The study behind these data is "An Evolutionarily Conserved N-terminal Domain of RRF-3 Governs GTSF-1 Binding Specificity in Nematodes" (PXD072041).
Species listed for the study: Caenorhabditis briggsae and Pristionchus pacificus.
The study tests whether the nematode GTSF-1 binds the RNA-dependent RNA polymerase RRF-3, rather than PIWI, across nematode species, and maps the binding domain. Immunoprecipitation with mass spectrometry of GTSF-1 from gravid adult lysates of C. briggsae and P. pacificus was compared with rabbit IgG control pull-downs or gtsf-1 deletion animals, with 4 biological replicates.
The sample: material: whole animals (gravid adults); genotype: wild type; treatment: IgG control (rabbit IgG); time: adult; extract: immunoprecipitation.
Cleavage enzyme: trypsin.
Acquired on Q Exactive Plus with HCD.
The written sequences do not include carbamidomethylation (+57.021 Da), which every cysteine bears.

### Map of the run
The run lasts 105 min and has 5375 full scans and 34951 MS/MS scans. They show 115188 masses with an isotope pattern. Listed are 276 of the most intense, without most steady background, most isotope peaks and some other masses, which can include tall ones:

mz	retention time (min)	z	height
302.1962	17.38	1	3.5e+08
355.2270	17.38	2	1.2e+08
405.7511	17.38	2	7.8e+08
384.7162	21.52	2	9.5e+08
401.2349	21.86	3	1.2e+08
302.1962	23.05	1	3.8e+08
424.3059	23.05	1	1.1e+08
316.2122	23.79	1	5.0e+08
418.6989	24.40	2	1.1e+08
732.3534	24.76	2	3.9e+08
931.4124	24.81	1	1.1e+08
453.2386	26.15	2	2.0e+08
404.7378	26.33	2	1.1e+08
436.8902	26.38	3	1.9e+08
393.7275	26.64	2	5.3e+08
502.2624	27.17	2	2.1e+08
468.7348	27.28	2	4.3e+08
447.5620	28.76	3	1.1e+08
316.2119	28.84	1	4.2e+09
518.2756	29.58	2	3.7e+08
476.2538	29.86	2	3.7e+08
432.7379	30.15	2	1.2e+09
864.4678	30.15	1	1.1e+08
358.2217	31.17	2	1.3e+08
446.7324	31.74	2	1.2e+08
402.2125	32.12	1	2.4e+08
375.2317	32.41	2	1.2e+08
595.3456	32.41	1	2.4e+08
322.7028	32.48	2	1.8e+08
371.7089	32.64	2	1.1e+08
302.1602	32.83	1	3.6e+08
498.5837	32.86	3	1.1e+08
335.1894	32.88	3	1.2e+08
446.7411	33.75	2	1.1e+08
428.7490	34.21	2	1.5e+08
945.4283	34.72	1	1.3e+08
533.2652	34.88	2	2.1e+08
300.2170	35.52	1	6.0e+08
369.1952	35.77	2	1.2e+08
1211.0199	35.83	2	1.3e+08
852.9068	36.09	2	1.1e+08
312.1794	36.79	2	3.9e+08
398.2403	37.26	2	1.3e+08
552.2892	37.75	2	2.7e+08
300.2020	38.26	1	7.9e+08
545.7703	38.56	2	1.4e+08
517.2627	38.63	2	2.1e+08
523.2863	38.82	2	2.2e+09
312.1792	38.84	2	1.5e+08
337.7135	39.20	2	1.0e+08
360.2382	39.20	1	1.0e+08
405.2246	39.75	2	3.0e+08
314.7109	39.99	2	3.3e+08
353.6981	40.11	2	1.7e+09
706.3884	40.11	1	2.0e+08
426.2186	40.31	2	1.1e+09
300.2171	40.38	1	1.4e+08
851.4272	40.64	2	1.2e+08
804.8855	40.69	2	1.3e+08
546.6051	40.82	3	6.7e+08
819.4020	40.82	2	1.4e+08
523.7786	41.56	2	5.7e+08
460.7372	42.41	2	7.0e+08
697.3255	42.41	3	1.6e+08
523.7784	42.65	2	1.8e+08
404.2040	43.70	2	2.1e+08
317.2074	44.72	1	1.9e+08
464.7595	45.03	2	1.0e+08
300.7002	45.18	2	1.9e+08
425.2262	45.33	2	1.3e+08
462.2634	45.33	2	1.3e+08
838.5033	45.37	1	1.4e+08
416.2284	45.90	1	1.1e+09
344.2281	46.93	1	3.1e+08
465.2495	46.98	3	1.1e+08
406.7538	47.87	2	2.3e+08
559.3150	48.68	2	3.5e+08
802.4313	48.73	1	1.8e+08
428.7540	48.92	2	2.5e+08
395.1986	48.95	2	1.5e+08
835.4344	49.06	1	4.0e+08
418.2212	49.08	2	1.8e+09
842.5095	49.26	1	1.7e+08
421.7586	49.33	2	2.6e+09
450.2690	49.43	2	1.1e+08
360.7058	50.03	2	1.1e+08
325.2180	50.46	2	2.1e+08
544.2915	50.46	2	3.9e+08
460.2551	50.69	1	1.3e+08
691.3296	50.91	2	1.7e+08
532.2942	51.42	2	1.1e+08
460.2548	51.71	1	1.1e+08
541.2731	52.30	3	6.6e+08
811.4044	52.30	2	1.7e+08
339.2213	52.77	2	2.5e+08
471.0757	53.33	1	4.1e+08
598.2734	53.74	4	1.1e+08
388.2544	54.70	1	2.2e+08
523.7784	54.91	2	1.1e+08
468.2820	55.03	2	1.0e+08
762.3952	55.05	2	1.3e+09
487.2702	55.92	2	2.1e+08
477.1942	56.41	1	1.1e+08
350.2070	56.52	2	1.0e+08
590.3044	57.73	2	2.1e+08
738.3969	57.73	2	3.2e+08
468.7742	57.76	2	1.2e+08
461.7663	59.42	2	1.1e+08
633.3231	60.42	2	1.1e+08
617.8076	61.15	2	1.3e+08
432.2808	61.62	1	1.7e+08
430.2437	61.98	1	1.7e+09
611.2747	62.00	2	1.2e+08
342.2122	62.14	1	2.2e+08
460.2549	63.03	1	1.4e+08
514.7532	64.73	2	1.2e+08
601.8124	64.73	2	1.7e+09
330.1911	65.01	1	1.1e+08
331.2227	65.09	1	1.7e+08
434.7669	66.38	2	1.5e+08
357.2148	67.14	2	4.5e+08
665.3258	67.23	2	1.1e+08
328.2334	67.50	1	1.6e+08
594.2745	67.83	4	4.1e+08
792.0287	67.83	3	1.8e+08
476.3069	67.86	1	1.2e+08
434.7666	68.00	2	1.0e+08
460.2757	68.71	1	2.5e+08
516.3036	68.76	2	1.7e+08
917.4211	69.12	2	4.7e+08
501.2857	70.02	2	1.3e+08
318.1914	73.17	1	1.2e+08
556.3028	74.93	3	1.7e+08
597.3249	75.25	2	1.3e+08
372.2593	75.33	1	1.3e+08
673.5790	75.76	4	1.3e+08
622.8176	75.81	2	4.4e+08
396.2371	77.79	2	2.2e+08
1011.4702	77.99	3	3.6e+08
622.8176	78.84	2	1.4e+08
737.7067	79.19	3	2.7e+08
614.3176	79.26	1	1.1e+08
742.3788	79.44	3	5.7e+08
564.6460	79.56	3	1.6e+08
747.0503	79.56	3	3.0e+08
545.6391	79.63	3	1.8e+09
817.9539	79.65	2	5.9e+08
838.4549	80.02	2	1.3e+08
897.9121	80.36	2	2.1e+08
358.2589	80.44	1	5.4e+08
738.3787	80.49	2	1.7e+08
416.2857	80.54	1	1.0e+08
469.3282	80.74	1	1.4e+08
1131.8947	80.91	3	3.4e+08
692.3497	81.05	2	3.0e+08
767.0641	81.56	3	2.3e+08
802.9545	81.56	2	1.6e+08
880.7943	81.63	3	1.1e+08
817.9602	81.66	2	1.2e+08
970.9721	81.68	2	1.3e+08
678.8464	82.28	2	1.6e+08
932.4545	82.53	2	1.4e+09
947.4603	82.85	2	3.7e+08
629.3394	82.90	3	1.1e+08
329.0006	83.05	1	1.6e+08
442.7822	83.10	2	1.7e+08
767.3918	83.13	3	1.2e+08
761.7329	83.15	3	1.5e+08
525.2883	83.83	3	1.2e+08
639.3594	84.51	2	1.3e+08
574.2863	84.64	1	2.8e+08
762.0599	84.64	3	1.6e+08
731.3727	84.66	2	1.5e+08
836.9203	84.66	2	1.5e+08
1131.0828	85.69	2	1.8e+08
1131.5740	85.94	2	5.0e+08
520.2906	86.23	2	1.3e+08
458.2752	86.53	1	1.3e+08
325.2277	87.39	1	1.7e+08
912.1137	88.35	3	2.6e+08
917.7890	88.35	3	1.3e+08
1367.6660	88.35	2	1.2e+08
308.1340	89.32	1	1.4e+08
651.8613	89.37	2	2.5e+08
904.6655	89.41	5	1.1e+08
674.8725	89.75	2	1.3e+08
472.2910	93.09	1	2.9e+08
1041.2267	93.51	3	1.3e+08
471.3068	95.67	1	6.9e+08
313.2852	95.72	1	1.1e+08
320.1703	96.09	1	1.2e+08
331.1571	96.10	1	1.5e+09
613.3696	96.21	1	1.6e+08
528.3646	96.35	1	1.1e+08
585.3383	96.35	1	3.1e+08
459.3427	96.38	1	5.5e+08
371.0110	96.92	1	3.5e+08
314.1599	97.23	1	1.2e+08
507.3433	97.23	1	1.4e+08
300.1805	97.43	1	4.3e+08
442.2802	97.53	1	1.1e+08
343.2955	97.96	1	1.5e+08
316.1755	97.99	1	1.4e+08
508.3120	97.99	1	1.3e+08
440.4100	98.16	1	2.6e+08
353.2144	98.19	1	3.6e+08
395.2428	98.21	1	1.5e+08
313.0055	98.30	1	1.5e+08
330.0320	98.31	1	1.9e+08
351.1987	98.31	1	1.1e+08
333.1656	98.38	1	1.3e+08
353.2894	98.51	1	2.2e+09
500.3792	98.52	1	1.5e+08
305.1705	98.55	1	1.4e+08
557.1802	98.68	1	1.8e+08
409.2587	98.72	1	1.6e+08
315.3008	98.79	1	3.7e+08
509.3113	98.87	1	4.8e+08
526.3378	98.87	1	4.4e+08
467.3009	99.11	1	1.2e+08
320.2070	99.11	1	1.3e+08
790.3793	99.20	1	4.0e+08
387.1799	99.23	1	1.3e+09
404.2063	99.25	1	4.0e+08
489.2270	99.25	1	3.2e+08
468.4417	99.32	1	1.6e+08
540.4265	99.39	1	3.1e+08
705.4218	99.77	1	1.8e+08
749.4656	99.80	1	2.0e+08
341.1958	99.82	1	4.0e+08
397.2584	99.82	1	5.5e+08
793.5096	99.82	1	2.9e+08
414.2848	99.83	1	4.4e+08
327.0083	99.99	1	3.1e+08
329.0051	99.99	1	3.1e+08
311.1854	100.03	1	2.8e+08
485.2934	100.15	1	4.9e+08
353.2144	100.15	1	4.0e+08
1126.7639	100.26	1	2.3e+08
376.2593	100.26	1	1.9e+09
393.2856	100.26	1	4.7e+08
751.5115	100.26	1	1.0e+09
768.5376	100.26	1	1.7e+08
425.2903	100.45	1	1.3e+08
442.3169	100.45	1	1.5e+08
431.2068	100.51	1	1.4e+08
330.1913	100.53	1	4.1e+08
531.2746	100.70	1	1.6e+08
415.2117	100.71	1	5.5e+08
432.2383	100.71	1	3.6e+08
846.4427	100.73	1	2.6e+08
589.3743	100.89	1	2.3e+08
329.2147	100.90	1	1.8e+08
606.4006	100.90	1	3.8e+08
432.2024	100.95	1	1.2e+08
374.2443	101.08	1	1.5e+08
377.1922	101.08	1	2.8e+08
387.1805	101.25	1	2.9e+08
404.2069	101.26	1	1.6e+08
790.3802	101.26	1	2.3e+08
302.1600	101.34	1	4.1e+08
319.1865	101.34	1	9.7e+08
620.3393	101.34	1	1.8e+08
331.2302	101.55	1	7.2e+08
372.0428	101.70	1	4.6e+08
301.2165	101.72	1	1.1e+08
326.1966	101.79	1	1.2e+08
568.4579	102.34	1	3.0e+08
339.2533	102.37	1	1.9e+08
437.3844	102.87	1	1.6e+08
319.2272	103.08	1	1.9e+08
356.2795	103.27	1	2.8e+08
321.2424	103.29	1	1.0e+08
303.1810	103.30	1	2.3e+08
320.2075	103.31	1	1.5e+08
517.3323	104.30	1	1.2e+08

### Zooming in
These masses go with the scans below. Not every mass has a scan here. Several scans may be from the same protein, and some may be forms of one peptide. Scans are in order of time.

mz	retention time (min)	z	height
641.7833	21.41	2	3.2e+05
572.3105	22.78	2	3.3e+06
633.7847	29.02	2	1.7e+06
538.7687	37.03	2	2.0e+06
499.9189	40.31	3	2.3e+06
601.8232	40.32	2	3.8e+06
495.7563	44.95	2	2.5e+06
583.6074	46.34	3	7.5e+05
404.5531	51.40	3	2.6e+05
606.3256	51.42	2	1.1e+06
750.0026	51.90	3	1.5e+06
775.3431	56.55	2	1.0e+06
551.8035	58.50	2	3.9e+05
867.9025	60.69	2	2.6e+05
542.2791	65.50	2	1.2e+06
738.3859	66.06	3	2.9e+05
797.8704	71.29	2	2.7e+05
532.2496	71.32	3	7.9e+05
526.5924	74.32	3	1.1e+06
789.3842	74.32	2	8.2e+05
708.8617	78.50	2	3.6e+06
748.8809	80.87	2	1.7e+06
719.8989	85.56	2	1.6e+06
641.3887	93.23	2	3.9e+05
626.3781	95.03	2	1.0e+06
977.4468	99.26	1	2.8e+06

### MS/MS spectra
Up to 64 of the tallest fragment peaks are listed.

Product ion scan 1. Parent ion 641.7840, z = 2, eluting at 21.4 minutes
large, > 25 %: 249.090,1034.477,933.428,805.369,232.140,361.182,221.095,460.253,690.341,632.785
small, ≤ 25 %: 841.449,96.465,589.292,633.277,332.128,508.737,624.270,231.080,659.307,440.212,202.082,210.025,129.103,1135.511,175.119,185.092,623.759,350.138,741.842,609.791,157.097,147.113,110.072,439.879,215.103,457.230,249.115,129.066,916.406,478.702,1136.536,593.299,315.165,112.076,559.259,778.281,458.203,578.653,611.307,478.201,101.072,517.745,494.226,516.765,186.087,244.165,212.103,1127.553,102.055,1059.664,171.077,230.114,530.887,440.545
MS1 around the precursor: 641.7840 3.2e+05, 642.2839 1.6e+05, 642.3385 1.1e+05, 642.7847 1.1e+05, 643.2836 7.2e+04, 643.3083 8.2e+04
Annotated peaks:
b2: 249.090
y9: 1034.477
y8: 933.428
y7: 805.369
y2: 232.140
y3: 361.182
a2: 221.095
y4: 460.253
y6: 690.341
parent-H2O++: 632.785
y5: 589.292
parent-NH3++: 633.277
b3-H2O: 332.128
y9-H2O++: 508.737
b2-H2O: 231.080
y10: 1135.511
y1: 175.119
b2-CH4SO: 185.092
b3: 350.138
y8-NH3: 916.406
y10-H2O++: 559.259
b4: 478.201
immonium Q: 101.072
y9++: 517.745
internal-TQ-H2O: 212.103
immonium E: 102.055
internal-TQ: 230.114
Candidates: {"M[+15.9949]TTQDTEVEGR": "99%"}

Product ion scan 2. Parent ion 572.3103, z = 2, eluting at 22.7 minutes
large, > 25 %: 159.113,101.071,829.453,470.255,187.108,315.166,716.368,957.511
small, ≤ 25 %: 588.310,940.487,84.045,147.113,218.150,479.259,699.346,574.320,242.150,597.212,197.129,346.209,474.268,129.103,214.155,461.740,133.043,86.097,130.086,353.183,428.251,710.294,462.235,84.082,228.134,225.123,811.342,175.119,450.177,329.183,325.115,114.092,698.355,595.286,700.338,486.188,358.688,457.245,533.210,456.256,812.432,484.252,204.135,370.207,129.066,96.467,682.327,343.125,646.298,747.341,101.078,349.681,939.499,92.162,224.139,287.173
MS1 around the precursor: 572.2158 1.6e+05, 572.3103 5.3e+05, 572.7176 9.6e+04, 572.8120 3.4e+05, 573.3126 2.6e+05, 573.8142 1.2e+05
Annotated peaks:
a2: 159.113
immonium Q: 101.071
y7: 829.453
b2: 187.108
b3: 315.166
y6: 716.368
y8: 957.511
y5: 588.310
y8-NH3: 940.487
immonium Q-NH3: 84.045
y1: 147.113
y2: 218.150
y8++: 479.259
y6-NH3: 699.346
internal-QL: 242.150
y3: 346.209
y4: 474.268
y1-H2O: 129.103
internal-QL-CO: 214.155
immonium L/I: 86.097
y1-NH3: 130.086
b4: 428.251
immonium K-NH3: 84.082
internal-VQ: 228.134
y3-NH3: 329.183
y6++: 358.688
y4-NH3: 457.245
y4-H2O: 456.256
y7-NH3: 812.432
internal-QLQN: 484.252
internal-QLQ: 370.207
a3: 287.173
Candidates: {"SVQLQNQQAK": "99%"}

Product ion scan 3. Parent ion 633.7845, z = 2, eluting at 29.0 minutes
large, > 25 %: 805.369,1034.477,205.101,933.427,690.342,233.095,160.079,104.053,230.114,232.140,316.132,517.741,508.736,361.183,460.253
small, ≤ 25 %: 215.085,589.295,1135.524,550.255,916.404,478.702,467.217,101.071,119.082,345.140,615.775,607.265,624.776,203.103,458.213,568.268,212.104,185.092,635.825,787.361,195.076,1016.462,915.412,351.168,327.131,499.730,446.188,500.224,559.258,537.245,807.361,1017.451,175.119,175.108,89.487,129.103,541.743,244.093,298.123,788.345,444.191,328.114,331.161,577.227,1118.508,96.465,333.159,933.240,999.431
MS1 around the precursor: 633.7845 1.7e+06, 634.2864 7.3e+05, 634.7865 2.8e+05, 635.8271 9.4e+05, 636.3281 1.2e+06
Compared with scan 1, this peptide measures about 16.00 Da lighter. Recurring here: scan 1's y4, y5, y6, y7, y8, y9, y9++ and y10. Shifted by that mass: scan 1's b2 to 233.095.
Annotated peaks:
y7: 805.369
y9: 1034.477
a2: 205.101
y8: 933.427
y6: 690.342
b2: 233.095
immonium M: 104.053
internal-TQ: 230.114
y2: 232.140
b3-H2O: 316.132
y9++: 517.741
y9-H2O++: 508.736
y3: 361.183
y4: 460.253
b2-H2O: 215.085
y5: 589.295
y10: 1135.524
y8-NH3: 916.404
y8++: 467.217
immonium Q: 101.071
internal-TQD: 345.140
parent-H2O++: 624.776
internal-TT: 203.103
y8-H2O++: 458.213
y10++: 568.268
internal-TQ-H2O: 212.104
internal-TT-H2O: 185.092
y7-H2O: 787.361
y9-H2O: 1016.462
y8-H2O: 915.412
internal-TQD-H2O: 327.131
internal-TTQD: 446.188
y10-H2O++: 559.258
y9-NH3: 1017.451
y1: 175.119
internal-TT-CO: 175.108
internal-QD: 244.093
y7-NH3: 788.345
b4-H2O: 444.191
internal-TTQ: 331.161
b5: 577.227
Candidates: {"MTTQDTEVEGR": "99%"}

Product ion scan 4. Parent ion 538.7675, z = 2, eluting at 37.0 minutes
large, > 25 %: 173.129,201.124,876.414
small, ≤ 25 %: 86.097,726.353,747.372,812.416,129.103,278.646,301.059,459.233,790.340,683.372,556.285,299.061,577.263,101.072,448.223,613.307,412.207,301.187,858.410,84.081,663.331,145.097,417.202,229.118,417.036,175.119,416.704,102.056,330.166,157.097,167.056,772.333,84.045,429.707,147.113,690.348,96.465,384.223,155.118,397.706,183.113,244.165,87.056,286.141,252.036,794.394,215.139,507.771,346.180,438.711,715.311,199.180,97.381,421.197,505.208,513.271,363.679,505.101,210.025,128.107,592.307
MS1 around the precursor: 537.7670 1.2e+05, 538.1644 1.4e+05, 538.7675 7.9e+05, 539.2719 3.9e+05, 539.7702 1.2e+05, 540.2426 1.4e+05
Annotated peaks:
a2: 173.129
b2: 201.124
y8: 876.414
immonium L/I: 86.097
y7: 747.372
y8-CH4SO: 812.416
y1-H2O: 129.103
y7-CH4SO: 683.372
y5: 577.263
y4: 448.223
y3: 301.187
y8-H2O: 858.410
immonium K-NH3: 84.081
internal-VE: 229.118
immonium E: 102.056
b3: 330.166
immonium E-H2O: 84.045
y8-H2O++: 429.707
y1: 147.113
y6: 690.348
y4-CH4SO: 384.223
b2-H2O: 183.113
y2: 244.165
internal-VEG: 286.141
y8++: 438.711
Candidates: {"TVEGLEM[+15.9949]GPK": "99%"}

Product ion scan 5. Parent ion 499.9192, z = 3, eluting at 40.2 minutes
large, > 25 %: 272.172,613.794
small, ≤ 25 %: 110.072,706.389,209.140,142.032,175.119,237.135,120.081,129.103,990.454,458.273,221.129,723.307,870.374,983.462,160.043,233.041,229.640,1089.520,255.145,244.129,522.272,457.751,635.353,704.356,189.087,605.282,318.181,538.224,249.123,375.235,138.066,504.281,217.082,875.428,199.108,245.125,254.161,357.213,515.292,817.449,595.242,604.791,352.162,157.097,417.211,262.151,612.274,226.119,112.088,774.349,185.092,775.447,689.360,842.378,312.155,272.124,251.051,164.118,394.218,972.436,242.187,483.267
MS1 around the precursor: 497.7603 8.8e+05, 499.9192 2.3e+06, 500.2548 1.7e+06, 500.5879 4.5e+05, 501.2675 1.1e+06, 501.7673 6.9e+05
Annotated peaks:
y2: 272.172
b11++: 613.794
immonium H: 110.072
a2: 209.140
y1: 175.119
b2: 237.135
immonium F: 120.081
b7: 723.307
b8: 870.374
b9: 983.462
y2-NH3: 255.145
internal-KD: 244.129
b11-NH3++: 605.282
b5: 538.224
internal-FIKD: 504.281
y2-H2O: 254.161
internal-IKD: 357.213
y4: 515.292
b6: 595.242
b11-H2O++: 604.791
b3: 352.162
immonium R-NH3: 112.088
y6: 775.447
a8: 842.378
internal-VDG: 272.124
internal-IK: 242.187
Candidates: {"HVDGEGQFIKDPR": "99%"}

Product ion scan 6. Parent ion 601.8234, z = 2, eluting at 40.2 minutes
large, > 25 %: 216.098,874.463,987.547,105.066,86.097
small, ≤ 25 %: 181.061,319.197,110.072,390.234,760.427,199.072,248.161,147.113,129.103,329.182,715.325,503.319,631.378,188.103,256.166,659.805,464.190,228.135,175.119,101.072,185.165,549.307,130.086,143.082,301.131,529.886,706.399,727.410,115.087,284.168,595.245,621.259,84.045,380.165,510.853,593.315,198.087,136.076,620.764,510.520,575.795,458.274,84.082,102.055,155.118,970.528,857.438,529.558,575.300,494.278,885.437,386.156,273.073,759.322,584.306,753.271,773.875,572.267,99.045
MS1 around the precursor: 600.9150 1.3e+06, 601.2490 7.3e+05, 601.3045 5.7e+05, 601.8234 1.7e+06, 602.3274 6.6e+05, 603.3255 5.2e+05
Annotated peaks:
b2: 216.098
y8: 874.463
y9: 987.547
immonium L/I: 86.097
y3: 319.197
y4: 390.234
y7: 760.427
b2-NH3: 199.072
y2: 248.161
y1: 147.113
y1-H2O: 129.103
b3: 329.182
y5: 503.319
y6: 631.378
a2: 188.103
internal-LAA: 256.166
internal-IN: 228.135
immonium Q: 101.072
y10-H2O++: 549.307
y1-NH3: 130.086
internal-AA: 143.082
internal-AA-CO: 115.087
immonium E-H2O: 84.045
parent-NH3++: 593.315
b2-H2O: 198.087
immonium K-NH3: 84.082
immonium E: 102.055
y9-NH3: 970.528
y8-NH3: 857.438
y9++: 494.278
b5: 572.267
Candidates: {"SQINEQLAATK": "99%"}

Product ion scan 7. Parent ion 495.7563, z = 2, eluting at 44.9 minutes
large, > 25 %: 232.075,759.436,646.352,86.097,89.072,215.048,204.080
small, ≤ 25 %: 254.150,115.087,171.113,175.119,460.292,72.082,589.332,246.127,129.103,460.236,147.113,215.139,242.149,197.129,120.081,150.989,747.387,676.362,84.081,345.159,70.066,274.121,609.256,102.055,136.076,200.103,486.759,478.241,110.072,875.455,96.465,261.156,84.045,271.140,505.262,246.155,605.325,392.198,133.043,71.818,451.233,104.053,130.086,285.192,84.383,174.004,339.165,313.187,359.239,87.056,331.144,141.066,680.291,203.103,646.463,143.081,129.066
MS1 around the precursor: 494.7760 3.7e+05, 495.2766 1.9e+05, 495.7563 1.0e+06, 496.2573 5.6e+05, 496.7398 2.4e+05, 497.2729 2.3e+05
Annotated peaks:
b2: 232.075
y7: 759.436
y6: 646.352
immonium L/I: 86.097
a2: 204.080
internal-LG: 171.113
y1: 175.119
y4: 460.292
y5: 589.332
internal-CL-CO: 246.127
y8++: 460.236
internal-TL: 215.139
internal-TL-H2O: 197.129
b3: 345.159
internal-CL: 274.121
immonium E: 102.055
immonium E-H2O: 84.045
y2: 246.155
immonium C(cam): 133.043
y8-H2O++: 451.233
y3: 359.239
internal-CLG: 331.144
Candidates: {"ACLGETLAR": "99%"}

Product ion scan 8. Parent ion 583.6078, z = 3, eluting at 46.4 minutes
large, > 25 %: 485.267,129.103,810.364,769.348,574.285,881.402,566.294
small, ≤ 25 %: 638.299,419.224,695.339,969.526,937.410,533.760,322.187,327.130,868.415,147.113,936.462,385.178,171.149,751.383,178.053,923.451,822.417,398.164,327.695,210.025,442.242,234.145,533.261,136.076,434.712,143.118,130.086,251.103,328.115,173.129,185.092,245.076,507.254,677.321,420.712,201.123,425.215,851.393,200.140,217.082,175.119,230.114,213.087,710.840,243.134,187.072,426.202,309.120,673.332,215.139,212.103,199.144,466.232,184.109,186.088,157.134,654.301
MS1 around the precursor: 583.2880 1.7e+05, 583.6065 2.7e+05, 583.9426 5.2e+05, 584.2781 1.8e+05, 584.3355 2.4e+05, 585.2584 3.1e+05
Annotated peaks:
y1-H2O: 129.103
y7: 810.364
b7: 769.348
y8: 881.402
y5: 566.294
y4: 419.224
y6: 695.339
internal-NPD: 327.130
b8: 868.415
y1: 147.113
b7++: 385.178
b4: 442.242
y2: 234.145
b8++: 434.712
y1-NH3: 130.086
internal-PDD: 328.115
y6-H2O: 677.321
b4-NH3: 425.215
b8-NH3: 851.393
b2: 200.140
b8-NH3++: 426.202
Candidates: {"AKQNPDDVADEFGQSK": "99%"}
Probable co-eluting peptide: QTNALMCTVK (2+, m/z 583.29): b2 230.114, y5 638.299, y6 751.383, y7 822.417, y8 936.462

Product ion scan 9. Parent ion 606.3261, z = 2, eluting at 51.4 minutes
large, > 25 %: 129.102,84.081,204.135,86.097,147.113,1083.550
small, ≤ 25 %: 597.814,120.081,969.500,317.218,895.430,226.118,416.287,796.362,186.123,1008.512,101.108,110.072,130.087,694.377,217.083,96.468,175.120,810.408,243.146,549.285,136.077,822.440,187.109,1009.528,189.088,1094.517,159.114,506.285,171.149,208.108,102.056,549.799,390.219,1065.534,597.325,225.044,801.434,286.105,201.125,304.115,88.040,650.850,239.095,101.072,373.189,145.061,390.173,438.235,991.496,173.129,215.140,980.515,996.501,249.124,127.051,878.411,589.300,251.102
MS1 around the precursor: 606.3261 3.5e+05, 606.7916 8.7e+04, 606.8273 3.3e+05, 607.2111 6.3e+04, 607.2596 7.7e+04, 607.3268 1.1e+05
Annotated peaks:
y1-H2O: 129.102
immonium K-NH3: 84.081
y2: 204.135
immonium L/I: 86.097
y1: 147.113
y9: 1083.550
parent-NH3++: 597.814
immonium F: 120.081
y8: 969.500
y3: 317.218
b7: 895.430
b2-NH3: 226.118
y4: 416.287
b6: 796.362
y2-H2O: 186.123
b8: 1008.512
a1: 101.108
y1-NH3: 130.087
y6: 694.377
b2: 243.146
immonium Y: 136.077
y7: 822.440
y2-NH3: 187.109
b3: 390.219
b9: 1065.534
parent-H2O++: 597.325
immonium D: 88.040
immonium Q: 101.072
b3-NH3: 373.189
b6-NH3++: 390.173
b8-NH3: 991.496
a8: 980.515
b7-NH3: 878.411
Candidates: {"KNFQYDVIGK": "99%"}

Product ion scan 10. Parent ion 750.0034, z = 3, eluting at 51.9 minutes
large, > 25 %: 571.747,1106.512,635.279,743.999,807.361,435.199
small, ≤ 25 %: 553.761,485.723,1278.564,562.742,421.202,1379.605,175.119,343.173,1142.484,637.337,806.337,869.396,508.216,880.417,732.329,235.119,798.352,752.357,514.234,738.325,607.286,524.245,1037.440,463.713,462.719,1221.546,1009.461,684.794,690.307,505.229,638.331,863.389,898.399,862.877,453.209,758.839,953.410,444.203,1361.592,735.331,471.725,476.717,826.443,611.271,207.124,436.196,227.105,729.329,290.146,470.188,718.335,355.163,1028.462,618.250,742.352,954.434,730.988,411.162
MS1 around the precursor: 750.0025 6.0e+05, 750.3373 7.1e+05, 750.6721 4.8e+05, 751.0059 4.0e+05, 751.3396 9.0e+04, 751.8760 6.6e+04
Annotated peaks:
b10++: 571.747
y9: 1106.512
b5: 635.279
parent-H2O+++: 743.999
y14++: 807.361
b7++: 435.199
y9++: 553.761
b8++: 485.723
y11: 1278.564
b10-H2O++: 562.742
y12: 1379.605
y1: 175.119
b3: 343.173
b10: 1142.484
y5: 637.337
b14++: 806.337
b7: 869.396
internal-PHTGD: 508.216
y7: 880.417
b6: 732.329
internal-PH: 235.119
y14-H2O++: 798.352
y6: 752.357
b9++: 514.234
a5: 607.286
y4: 524.245
b18++: 1037.440
y10: 1221.546
y8: 1009.461
b12++: 684.794
y12++: 690.307
y8++: 505.229
y7-NH3: 863.389
b16++: 898.399
b15++: 862.877
y3: 453.209
y13++: 758.839
y16++: 953.410
y12-H2O: 1361.592
y6-NH3: 735.331
b8-H2O++: 476.717
y10++: 611.271
internal-PH-CO: 207.124
y3++: 227.105
y2: 290.146
internal-DPEQ: 470.188
internal-PEQ: 355.163
b5-NH3: 618.250
internal-HTGD: 411.162
Candidates: {"RADYEPHTGDPEQDLAYDR": "99%"}

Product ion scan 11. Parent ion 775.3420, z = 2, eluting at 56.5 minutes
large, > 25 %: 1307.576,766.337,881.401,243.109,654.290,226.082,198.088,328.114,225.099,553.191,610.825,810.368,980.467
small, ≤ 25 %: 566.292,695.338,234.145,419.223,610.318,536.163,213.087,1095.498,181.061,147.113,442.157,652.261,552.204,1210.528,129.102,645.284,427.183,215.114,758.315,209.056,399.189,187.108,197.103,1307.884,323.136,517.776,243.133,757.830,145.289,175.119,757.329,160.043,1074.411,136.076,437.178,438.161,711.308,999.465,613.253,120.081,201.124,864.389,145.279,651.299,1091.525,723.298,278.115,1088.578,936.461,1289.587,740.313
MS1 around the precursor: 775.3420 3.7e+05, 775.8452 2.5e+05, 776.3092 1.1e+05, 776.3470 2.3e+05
Compared with scan 8, this peptide measures about 199.13 Da lighter. Shared peaks include that scan's y1, y2, y4, y5, y6, y7 and y8. Moved by the same mass: scan 8's b4 to 243.109 (b2 here).
Annotated peaks:
y12: 1307.576
parent-H2O++: 766.337
y8: 881.401
b2: 243.109
y12++: 654.290
b2-NH3: 226.082
internal-PDD: 328.114
b2-H2O: 225.099
b5-NH3: 553.191
y7: 810.368
y9: 980.467
y5: 566.292
y6: 695.338
y2: 234.145
y4: 419.223
internal-PD: 213.087
y10: 1095.498
y1: 147.113
internal-NPDD: 442.157
b6-NH3: 652.261
b5-H2O: 552.204
y11: 1210.528
y1-H2O: 129.102
y12-H2O++: 645.284
internal-PDDV: 427.183
a2: 215.114
b3-NH3: 323.136
b4-H2O: 437.178
b4-NH3: 438.161
y13++: 711.308
immonium F: 120.081
b7-NH3: 723.298
b7: 740.313
Candidates: {"QNPDDVADEFGQSK": "99%"}

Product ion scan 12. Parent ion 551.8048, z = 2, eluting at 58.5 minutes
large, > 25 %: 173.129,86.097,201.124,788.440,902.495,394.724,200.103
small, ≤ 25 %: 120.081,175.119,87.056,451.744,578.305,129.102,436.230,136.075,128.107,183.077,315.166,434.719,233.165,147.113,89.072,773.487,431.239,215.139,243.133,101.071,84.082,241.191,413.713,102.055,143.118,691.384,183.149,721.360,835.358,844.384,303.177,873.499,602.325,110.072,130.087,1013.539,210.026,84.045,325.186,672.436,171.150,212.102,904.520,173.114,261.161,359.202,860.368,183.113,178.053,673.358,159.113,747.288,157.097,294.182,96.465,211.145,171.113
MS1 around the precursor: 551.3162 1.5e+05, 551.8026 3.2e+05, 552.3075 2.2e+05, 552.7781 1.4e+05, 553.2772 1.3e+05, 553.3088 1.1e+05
Annotated peaks:
a2: 173.129
immonium L/I: 86.097
b2: 201.124
y6: 788.440
y7: 902.495
y6++: 394.724
immonium F: 120.081
y1: 175.119
immonium N: 87.056
y7++: 451.744
y4: 578.305
b3: 315.166
internal-LF-CO: 233.165
y3: 431.239
immonium Q: 101.071
y5: 691.384
internal-PL-CO: 183.149
y2: 303.177
immonium Q-NH3: 84.045
internal-NPL: 325.186
internal-NP: 212.102
internal-LF: 261.161
b2-H2O: 183.113
internal-PL: 211.145
Candidates: {"TVNPLFQQR": "99%"}

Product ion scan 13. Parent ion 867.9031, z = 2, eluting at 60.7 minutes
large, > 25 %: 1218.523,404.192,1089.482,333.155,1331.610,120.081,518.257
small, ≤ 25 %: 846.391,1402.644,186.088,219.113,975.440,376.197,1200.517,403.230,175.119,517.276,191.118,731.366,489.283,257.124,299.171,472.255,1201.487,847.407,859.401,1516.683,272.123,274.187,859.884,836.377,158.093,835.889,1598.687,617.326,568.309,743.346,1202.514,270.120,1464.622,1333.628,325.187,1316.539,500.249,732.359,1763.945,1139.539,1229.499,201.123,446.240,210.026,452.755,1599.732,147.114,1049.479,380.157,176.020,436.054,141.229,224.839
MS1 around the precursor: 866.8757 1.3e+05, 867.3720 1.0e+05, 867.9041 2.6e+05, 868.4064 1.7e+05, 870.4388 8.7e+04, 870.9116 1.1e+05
Annotated peaks:
y10: 1218.523
b4: 404.192
y9: 1089.482
b3: 333.155
y11: 1331.610
immonium F: 120.081
y4: 518.257
y7: 846.391
y12: 1402.644
internal-AN: 186.088
b2: 219.113
y8: 975.440
a4: 376.197
b11-NH3: 1200.517
y3: 403.230
y1: 175.119
b5: 517.276
a2: 191.118
y6: 731.366
a5: 489.283
internal-ANA: 257.124
internal-NAI: 299.171
y10-NH3: 1201.487
y13: 1516.683
y2: 274.187
y1-NH3: 158.093
y5: 617.326
b5-NH3: 500.249
Candidates: {"FANAIENEDNVDEVR": "99%"}

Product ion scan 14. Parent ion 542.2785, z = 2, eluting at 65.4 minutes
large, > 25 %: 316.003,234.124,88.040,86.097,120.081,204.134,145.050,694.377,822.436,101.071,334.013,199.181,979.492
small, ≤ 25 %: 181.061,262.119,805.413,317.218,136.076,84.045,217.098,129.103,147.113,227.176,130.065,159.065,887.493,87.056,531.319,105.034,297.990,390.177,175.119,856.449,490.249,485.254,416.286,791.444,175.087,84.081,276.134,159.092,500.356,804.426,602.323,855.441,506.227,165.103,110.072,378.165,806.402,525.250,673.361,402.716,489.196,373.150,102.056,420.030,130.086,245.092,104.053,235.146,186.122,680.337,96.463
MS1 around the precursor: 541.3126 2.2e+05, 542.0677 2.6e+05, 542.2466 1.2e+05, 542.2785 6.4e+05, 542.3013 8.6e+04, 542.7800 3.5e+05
Compared with scan 9, this peptide measures about 128.10 Da lighter. Recurring here: that scan's y1, y2, y3, y4, y6 and y7. Shifted by that mass: that scan's b3 to 262.119 (b2 here).
Annotated peaks:
a2: 234.124
immonium D: 88.040
immonium L/I: 86.097
immonium F: 120.081
y2: 204.134
y6: 694.377
y7: 822.436
immonium Q: 101.071
b2: 262.119
y7-NH3: 805.413
y3: 317.218
immonium Y: 136.076
immonium Q-NH3: 84.045
y1-H2O: 129.103
y1: 147.113
a1: 87.056
y5: 531.319
b3: 390.177
y8++: 485.254
y4: 416.286
immonium K-NH3: 84.081
internal-FQ: 276.134
y7-H2O: 804.426
internal-QYDV: 506.227
internal-YDV: 378.165
y7-H2O++: 402.716
b3-NH3: 373.150
y1-NH3: 130.086
b2-NH3: 245.092
y2-H2O: 186.122
Candidates: {"NFQYDVIGK": "99%"}

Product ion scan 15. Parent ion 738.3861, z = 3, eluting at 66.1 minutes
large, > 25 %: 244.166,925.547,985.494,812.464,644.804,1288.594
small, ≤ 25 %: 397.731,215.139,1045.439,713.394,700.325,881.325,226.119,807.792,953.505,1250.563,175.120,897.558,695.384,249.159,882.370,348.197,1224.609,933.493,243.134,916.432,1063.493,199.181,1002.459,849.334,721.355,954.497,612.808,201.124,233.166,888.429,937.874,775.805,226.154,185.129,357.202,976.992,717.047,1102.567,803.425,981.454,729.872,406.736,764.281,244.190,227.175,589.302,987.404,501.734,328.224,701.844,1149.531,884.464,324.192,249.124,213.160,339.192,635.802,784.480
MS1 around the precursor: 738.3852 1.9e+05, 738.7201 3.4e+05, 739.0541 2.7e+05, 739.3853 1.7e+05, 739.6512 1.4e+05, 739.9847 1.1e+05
Annotated peaks:
y2: 244.166
b9: 925.547
b18++: 985.494
b8: 812.464
y11++: 644.804
y11: 1288.594
b8-H2O++: 397.731
b7: 713.394
internal-PQ: 226.119
b3-H2O++: 175.120
a9: 897.558
b7-H2O: 695.384
b7-H2O++: 348.197
y11-CH4SO: 1224.609
y9: 1063.493
y11-CH4SO++: 612.808
internal-TV: 201.124
y2-H2O: 226.154
b7++: 357.202
b8++: 406.736
b16++: 884.464
internal-VL: 213.160
y11-H2O++: 635.802
Candidates: {"RIPSGTTVLPQFSM[+15.9949]VHSDPK": "90%"}

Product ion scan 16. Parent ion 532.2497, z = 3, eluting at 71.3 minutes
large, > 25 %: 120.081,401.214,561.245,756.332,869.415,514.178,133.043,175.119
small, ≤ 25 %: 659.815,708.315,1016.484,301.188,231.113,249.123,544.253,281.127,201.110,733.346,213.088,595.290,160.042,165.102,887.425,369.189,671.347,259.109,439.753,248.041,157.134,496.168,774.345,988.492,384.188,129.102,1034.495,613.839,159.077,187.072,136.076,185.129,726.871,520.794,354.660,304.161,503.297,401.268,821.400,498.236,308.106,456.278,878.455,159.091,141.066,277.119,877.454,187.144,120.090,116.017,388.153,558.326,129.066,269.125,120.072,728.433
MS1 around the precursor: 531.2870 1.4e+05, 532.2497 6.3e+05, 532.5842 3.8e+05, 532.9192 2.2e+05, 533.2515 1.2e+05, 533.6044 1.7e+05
Annotated peaks:
immonium F: 120.081
y3: 401.214
y4: 561.245
b6-H2O: 756.332
b7-H2O: 869.415
immonium C(cam): 133.043
y1: 175.119
y10++: 659.815
y5: 708.315
b8-H2O: 1016.484
a2: 249.123
b4-H2O: 544.253
y4++: 281.127
y3++: 201.110
y11++: 733.346
internal-PD: 213.088
y9++: 595.290
b7: 887.425
internal-RPD: 369.189
b2-H2O: 259.109
b6: 774.345
y3-NH3: 384.188
b8: 1034.495
y5++: 354.660
y2: 304.161
y6: 821.400
internal-FC: 308.106
b2: 277.119
b3-H2O: 388.153
Candidates: {"EFERPDLFCPER": "99%"}

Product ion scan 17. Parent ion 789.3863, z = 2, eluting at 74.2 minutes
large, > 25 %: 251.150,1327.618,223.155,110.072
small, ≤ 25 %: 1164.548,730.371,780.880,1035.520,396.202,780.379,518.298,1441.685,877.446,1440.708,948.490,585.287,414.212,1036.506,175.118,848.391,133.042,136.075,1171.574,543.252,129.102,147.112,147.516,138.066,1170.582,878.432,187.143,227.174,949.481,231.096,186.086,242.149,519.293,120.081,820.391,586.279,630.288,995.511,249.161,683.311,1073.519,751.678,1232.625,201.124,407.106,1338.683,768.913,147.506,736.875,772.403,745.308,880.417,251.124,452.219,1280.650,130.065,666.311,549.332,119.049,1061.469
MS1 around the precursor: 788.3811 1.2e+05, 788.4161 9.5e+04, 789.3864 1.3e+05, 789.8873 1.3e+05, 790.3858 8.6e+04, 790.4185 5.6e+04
Annotated peaks:
b2: 251.150
y11: 1327.618
a2: 223.155
immonium H: 110.072
y10: 1164.548
y6: 730.371
parent-NH3++: 780.880
y9: 1035.520
b3-H2O: 396.202
parent-H2O++: 780.379
y4: 518.298
y7: 877.446
y12: 1440.708
y8: 948.490
b3: 414.212
y1: 175.118
b7: 848.391
immonium Y: 136.075
b4: 543.252
internal-TE: 231.096
immonium F: 120.081
b5: 630.288
b6-H2O: 683.311
Candidates: {"HLYESAFPDLTER": "99%"}

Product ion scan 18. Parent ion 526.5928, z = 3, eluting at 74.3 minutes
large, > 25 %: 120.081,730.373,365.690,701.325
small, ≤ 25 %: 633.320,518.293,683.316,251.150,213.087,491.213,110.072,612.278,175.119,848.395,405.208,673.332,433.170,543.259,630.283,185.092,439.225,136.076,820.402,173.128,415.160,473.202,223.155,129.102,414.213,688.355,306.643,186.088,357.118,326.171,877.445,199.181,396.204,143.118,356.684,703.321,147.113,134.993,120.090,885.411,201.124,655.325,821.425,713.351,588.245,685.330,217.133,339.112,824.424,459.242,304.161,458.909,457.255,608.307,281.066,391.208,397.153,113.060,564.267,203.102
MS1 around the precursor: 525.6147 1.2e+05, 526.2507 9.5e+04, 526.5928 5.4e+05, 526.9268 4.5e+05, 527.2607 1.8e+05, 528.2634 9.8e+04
The same neutral mass as scan 17, in a different charge state and at about the same time. Shared peaks include scan 17's b3, b4, b5, b7, y1, y4, y6 and y7.
Annotated peaks:
immonium F: 120.081
y6: 730.373
y6++: 365.690
b6: 701.325
y5: 633.320
y4: 518.293
b6-H2O: 683.316
b2: 251.150
internal-PD: 213.087
immonium H: 110.072
b5-H2O: 612.278
y1: 175.119
b7: 848.395
y3: 405.208
a6: 673.332
b4: 543.259
b5: 630.283
internal-PD-CO: 185.092
y7++: 439.225
immonium Y: 136.076
a7: 820.402
a2: 223.155
b3: 414.213
b5-H2O++: 306.643
internal-PDL: 326.171
y7: 877.445
b3-H2O: 396.204
y6-H2O++: 356.684
y6-NH3: 713.351
y2: 304.161
Candidates: {"HLYESAFPDLTER": "99%"}

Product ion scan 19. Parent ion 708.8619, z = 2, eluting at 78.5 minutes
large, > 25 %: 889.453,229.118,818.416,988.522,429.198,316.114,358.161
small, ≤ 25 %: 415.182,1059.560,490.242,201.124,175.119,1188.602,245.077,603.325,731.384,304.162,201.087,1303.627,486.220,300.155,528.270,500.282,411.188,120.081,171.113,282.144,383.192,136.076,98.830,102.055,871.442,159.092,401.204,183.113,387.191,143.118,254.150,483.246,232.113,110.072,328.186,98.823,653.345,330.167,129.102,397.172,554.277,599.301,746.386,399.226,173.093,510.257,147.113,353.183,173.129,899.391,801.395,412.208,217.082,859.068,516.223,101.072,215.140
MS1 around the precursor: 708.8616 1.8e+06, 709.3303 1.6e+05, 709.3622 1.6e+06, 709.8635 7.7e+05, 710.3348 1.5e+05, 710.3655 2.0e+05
Annotated peaks:
y7: 889.453
b2: 229.118
y6: 818.416
y8: 988.522
b4: 429.198
internal-DEA: 316.114
b3: 358.161
internal-DEAV: 415.182
y9: 1059.560
y3: 490.242
a2: 201.124
y1: 175.119
y10: 1188.602
internal-DE: 245.077
y4: 603.325
y5: 731.384
y2: 304.162
internal-EA: 201.087
y11: 1303.627
internal-EAV: 300.155
b5: 528.270
b4-H2O: 411.188
internal-AV: 171.113
internal-EAV-H2O: 282.144
immonium E: 102.055
y7-H2O: 871.442
immonium W: 159.092
a4: 401.204
internal-AV-CO: 143.118
a3: 330.167
b6: 599.301
internal-EA-CO: 173.093
b5-H2O: 510.257
y6-NH3: 801.395
internal-DE-CO: 217.082
immonium Q: 101.072
Candidates: {"IDEAVASQLWER": "99%"}

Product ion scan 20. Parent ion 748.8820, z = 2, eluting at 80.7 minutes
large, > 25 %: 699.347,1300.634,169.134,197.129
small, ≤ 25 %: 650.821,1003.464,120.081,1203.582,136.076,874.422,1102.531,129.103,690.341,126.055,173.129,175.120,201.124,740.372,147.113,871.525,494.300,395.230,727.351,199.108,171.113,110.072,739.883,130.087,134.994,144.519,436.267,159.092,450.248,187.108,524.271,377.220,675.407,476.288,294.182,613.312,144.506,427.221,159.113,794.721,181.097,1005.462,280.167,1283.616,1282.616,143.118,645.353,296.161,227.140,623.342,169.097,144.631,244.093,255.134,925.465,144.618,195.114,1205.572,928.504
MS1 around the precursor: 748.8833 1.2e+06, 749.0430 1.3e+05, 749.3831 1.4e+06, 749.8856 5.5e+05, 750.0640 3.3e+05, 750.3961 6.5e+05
Annotated peaks:
y12++: 699.347
y11: 1300.634
a2: 169.134
b2: 197.129
y11++: 650.821
y8: 1003.464
immonium F: 120.081
y10: 1203.582
immonium Y: 136.076
y7: 874.422
y9: 1102.531
y12-H2O++: 690.341
internal-TV-CO: 173.129
y1: 175.120
internal-TV: 201.124
parent-NH3++: 740.372
b5: 494.300
b4: 395.230
y6: 727.351
internal-PT: 199.108
internal-PT-CO: 171.113
parent-H2O++: 739.883
y4: 450.248
internal-PPTVE: 524.271
b4-H2O: 377.220
b5-H2O: 476.288
b3: 294.182
y5: 613.312
internal-PTVE: 427.221
internal-PT-H2O: 181.097
y11-NH3: 1283.616
y11-H2O: 1282.616
internal-PPT: 296.161
b6: 623.342
internal-PP: 195.114
Candidates: {"VPPTVEFNYGFAR": "99%"}

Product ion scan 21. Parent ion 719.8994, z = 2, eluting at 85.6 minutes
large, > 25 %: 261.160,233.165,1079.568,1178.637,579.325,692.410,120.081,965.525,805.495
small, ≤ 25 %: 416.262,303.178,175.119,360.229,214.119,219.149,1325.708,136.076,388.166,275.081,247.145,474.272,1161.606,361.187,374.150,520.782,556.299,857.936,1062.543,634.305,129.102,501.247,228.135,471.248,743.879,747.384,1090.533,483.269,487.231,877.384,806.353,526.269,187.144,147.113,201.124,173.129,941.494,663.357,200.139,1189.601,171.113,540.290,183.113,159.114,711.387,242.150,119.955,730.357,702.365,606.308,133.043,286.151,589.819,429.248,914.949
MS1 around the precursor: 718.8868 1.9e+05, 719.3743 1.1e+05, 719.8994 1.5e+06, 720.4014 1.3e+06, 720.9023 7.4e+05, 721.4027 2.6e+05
Annotated peaks:
b2: 261.160
a2: 233.165
y8: 1079.568
y9: 1178.637
y4: 579.325
y5: 692.410
immonium F: 120.081
y7: 965.525
y6: 805.495
y3: 416.262
y2: 303.178
y1: 175.119
b3: 360.229
internal-VN: 214.119
internal-FV-CO: 219.149
y10: 1325.708
immonium Y: 136.076
internal-NCL: 388.166
internal-NC: 275.081
internal-FV: 247.145
b4: 474.272
y9-NH3: 1161.606
internal-FVN: 361.187
internal-VNC: 374.150
y8-NH3: 1062.543
b5: 634.305
internal-NCLL: 501.247
b6: 747.384
y7++: 483.269
internal-VNCL: 487.231
y10++: 663.357
y8++: 540.290
parent-NH3++: 711.387
internal-IQ: 242.150
b6-NH3: 730.357
a5: 606.308
immonium C(cam): 133.043
y2-NH3: 286.151
y9++: 589.819
Candidates: {"IFVNCLLYIQR": "99%"}

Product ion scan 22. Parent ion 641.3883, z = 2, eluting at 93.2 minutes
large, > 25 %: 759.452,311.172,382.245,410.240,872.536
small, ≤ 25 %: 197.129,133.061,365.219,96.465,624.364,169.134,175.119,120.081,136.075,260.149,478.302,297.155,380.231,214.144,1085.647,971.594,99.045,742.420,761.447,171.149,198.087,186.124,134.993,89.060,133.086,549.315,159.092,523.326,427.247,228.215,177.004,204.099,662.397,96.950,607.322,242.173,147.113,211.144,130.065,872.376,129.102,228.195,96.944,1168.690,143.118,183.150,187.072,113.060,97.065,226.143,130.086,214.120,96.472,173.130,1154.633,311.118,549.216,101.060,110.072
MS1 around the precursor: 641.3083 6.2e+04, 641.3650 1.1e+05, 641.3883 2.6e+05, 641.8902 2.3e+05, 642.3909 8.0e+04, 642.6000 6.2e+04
Annotated peaks:
y6: 759.452
b3: 311.172
a4: 382.245
b4: 410.240
y7: 872.536
b2: 197.129
a2: 169.134
y1: 175.119
immonium F: 120.081
y6++: 380.231
y9: 1085.647
y6-NH3: 742.420
internal-NV-CO: 186.124
y4: 549.315
b5: 523.326
y5: 662.397
internal-LP: 211.144
internal-LP-CO: 183.150
internal-NV: 214.120
Candidates: {"[+26.0157]-LGNVLPINFLR": "85%"}

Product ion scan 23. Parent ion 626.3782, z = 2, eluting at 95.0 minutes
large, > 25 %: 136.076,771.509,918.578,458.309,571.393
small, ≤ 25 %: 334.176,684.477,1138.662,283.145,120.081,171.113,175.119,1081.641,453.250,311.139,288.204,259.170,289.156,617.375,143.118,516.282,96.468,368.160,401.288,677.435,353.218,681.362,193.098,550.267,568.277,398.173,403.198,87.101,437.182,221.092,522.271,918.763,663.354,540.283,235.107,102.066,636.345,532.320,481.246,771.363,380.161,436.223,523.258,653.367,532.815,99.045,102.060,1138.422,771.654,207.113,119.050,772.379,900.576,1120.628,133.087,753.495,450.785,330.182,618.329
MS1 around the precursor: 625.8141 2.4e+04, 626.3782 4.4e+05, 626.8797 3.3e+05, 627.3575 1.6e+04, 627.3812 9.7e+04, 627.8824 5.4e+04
Annotated peaks:
immonium Y: 136.076
y7: 771.509
y8: 918.578
y4: 458.309
y5: 571.393
b3: 334.176
y6: 684.477
y10: 1138.662
internal-YF-CO: 283.145
immonium F: 120.081
b2: 171.113
y1: 175.119
y9: 1081.641
a4: 453.250
internal-YF: 311.139
y2: 288.204
parent-H2O++: 617.375
a2: 143.118
internal-GYF: 368.160
y3: 401.288
b6: 681.362
internal-GY-CO: 193.098
b5-H2O: 550.267
b5: 568.277
internal-YFS: 398.173
internal-GY: 221.092
b6-H2O: 663.354
a5: 540.283
internal-FS: 235.107
y9-H2O++: 532.320
b4: 481.246
internal-YFS-H2O: 380.161
a6: 653.367
y9-NH3++: 532.815
internal-FS-CO: 207.113
y8-H2O: 900.576
y7-H2O: 753.495
y8-H2O++: 450.785
Candidates: {"LGYFSLIGLLR": "99%"}

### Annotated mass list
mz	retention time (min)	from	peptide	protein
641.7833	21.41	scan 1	M[+15.9949]TTQDTEVEGR	Cytochrome P450 (A0A2A6BLK1)
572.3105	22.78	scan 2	SVQLQNQQAK	Eukaryotic translation initiation factor 3 subunit L (A0A2A6B7F0)
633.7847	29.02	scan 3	MTTQDTEVEGR	Cytochrome P450 (A0A2A6BLK1)
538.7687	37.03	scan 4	TVEGLEM[+15.9949]GPK	Eukaryotic translation initiation factor 3 subunit L (A0A2A6B7F0)
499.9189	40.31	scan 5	HVDGEGQFIKDPR	Cytochrome P450 (A0A2A6BLK1)
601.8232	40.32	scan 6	SQINEQLAATK	Eukaryotic translation initiation factor 3 subunit L (A0A2A6B7F0)
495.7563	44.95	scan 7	ACLGETLAR	Cytochrome P450 (A0A2A6BLK1)
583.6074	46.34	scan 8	AKQNPDDVADEFGQSK	Eukaryotic translation initiation factor 3 subunit L (A0A2A6B7F0)
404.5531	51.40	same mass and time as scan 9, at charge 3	KNFQYDVIGK	Eukaryotic translation initiation factor 3 subunit L (A0A2A6B7F0)
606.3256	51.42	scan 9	KNFQYDVIGK	Eukaryotic translation initiation factor 3 subunit L (A0A2A6B7F0)
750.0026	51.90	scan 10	RADYEPHTGDPEQDLAYDR	Eukaryotic translation initiation factor 3 subunit L (A0A2A6B7F0)
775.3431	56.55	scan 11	QNPDDVADEFGQSK	Eukaryotic translation initiation factor 3 subunit L (A0A2A6B7F0)
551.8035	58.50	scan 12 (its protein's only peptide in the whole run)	TVNPLFQQR	Esyt-2 (A0A2A6BWJ0) (rests on one peptide)
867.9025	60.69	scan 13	FANAIENEDNVDEVR	Eukaryotic translation initiation factor 3 subunit L (A0A2A6B7F0)
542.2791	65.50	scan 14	NFQYDVIGK	Eukaryotic translation initiation factor 3 subunit L (A0A2A6B7F0)
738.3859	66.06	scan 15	RIPSGTTVLPQFSM[+15.9949]VHSDPK	Cytochrome P450 (A0A2A6BLK1)
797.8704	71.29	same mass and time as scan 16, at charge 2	EFERPDLFCPER	Cytochrome P450 (A0A2A6BLK1)
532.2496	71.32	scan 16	EFERPDLFCPER	Cytochrome P450 (A0A2A6BLK1)
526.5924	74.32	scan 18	HLYESAFPDLTER	Eukaryotic translation initiation factor 3 subunit L (A0A2A6B7F0)
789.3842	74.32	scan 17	HLYESAFPDLTER	Eukaryotic translation initiation factor 3 subunit L (A0A2A6B7F0)
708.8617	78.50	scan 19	IDEAVASQLWER	Eukaryotic translation initiation factor 3 subunit L (A0A2A6B7F0)
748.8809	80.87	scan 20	VPPTVEFNYGFAR	Cytochrome P450 (A0A2A6BLK1)
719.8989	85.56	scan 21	IFVNCLLYIQR	Eukaryotic translation initiation factor 3 subunit L (A0A2A6B7F0)
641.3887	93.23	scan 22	[+26.0157]-LGNVLPINFLR	Cytochrome P450 (A0A2A6BLK1)
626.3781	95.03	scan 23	LGYFSLIGLLR	Eukaryotic translation initiation factor 3 subunit L (A0A2A6B7F0)
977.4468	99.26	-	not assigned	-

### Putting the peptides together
- Scans 1, 3, 5, 7, 15, 16, 20 and 22: 7 peptides of Cytochrome P450 (WBGene00115644, A0A2A6BLK1, Pristionchus pacificus). These scans cover residues 575-641, 651-659 and 681-693 of its 706 residues.
- Scans 2, 4, 6, 8, 9, 10, 11, 13, 14, 17, 18, 19, 21 and 23: 13 peptides of Eukaryotic translation initiation factor 3 subunit L (WBGene00110868, A0A2A6B7F0, Pristionchus pacificus). These scans cover residues 4-22, 49-76, 213-239, 244-254, 268-277, 310-320, 323-342 and 362-373 of its 553 residues.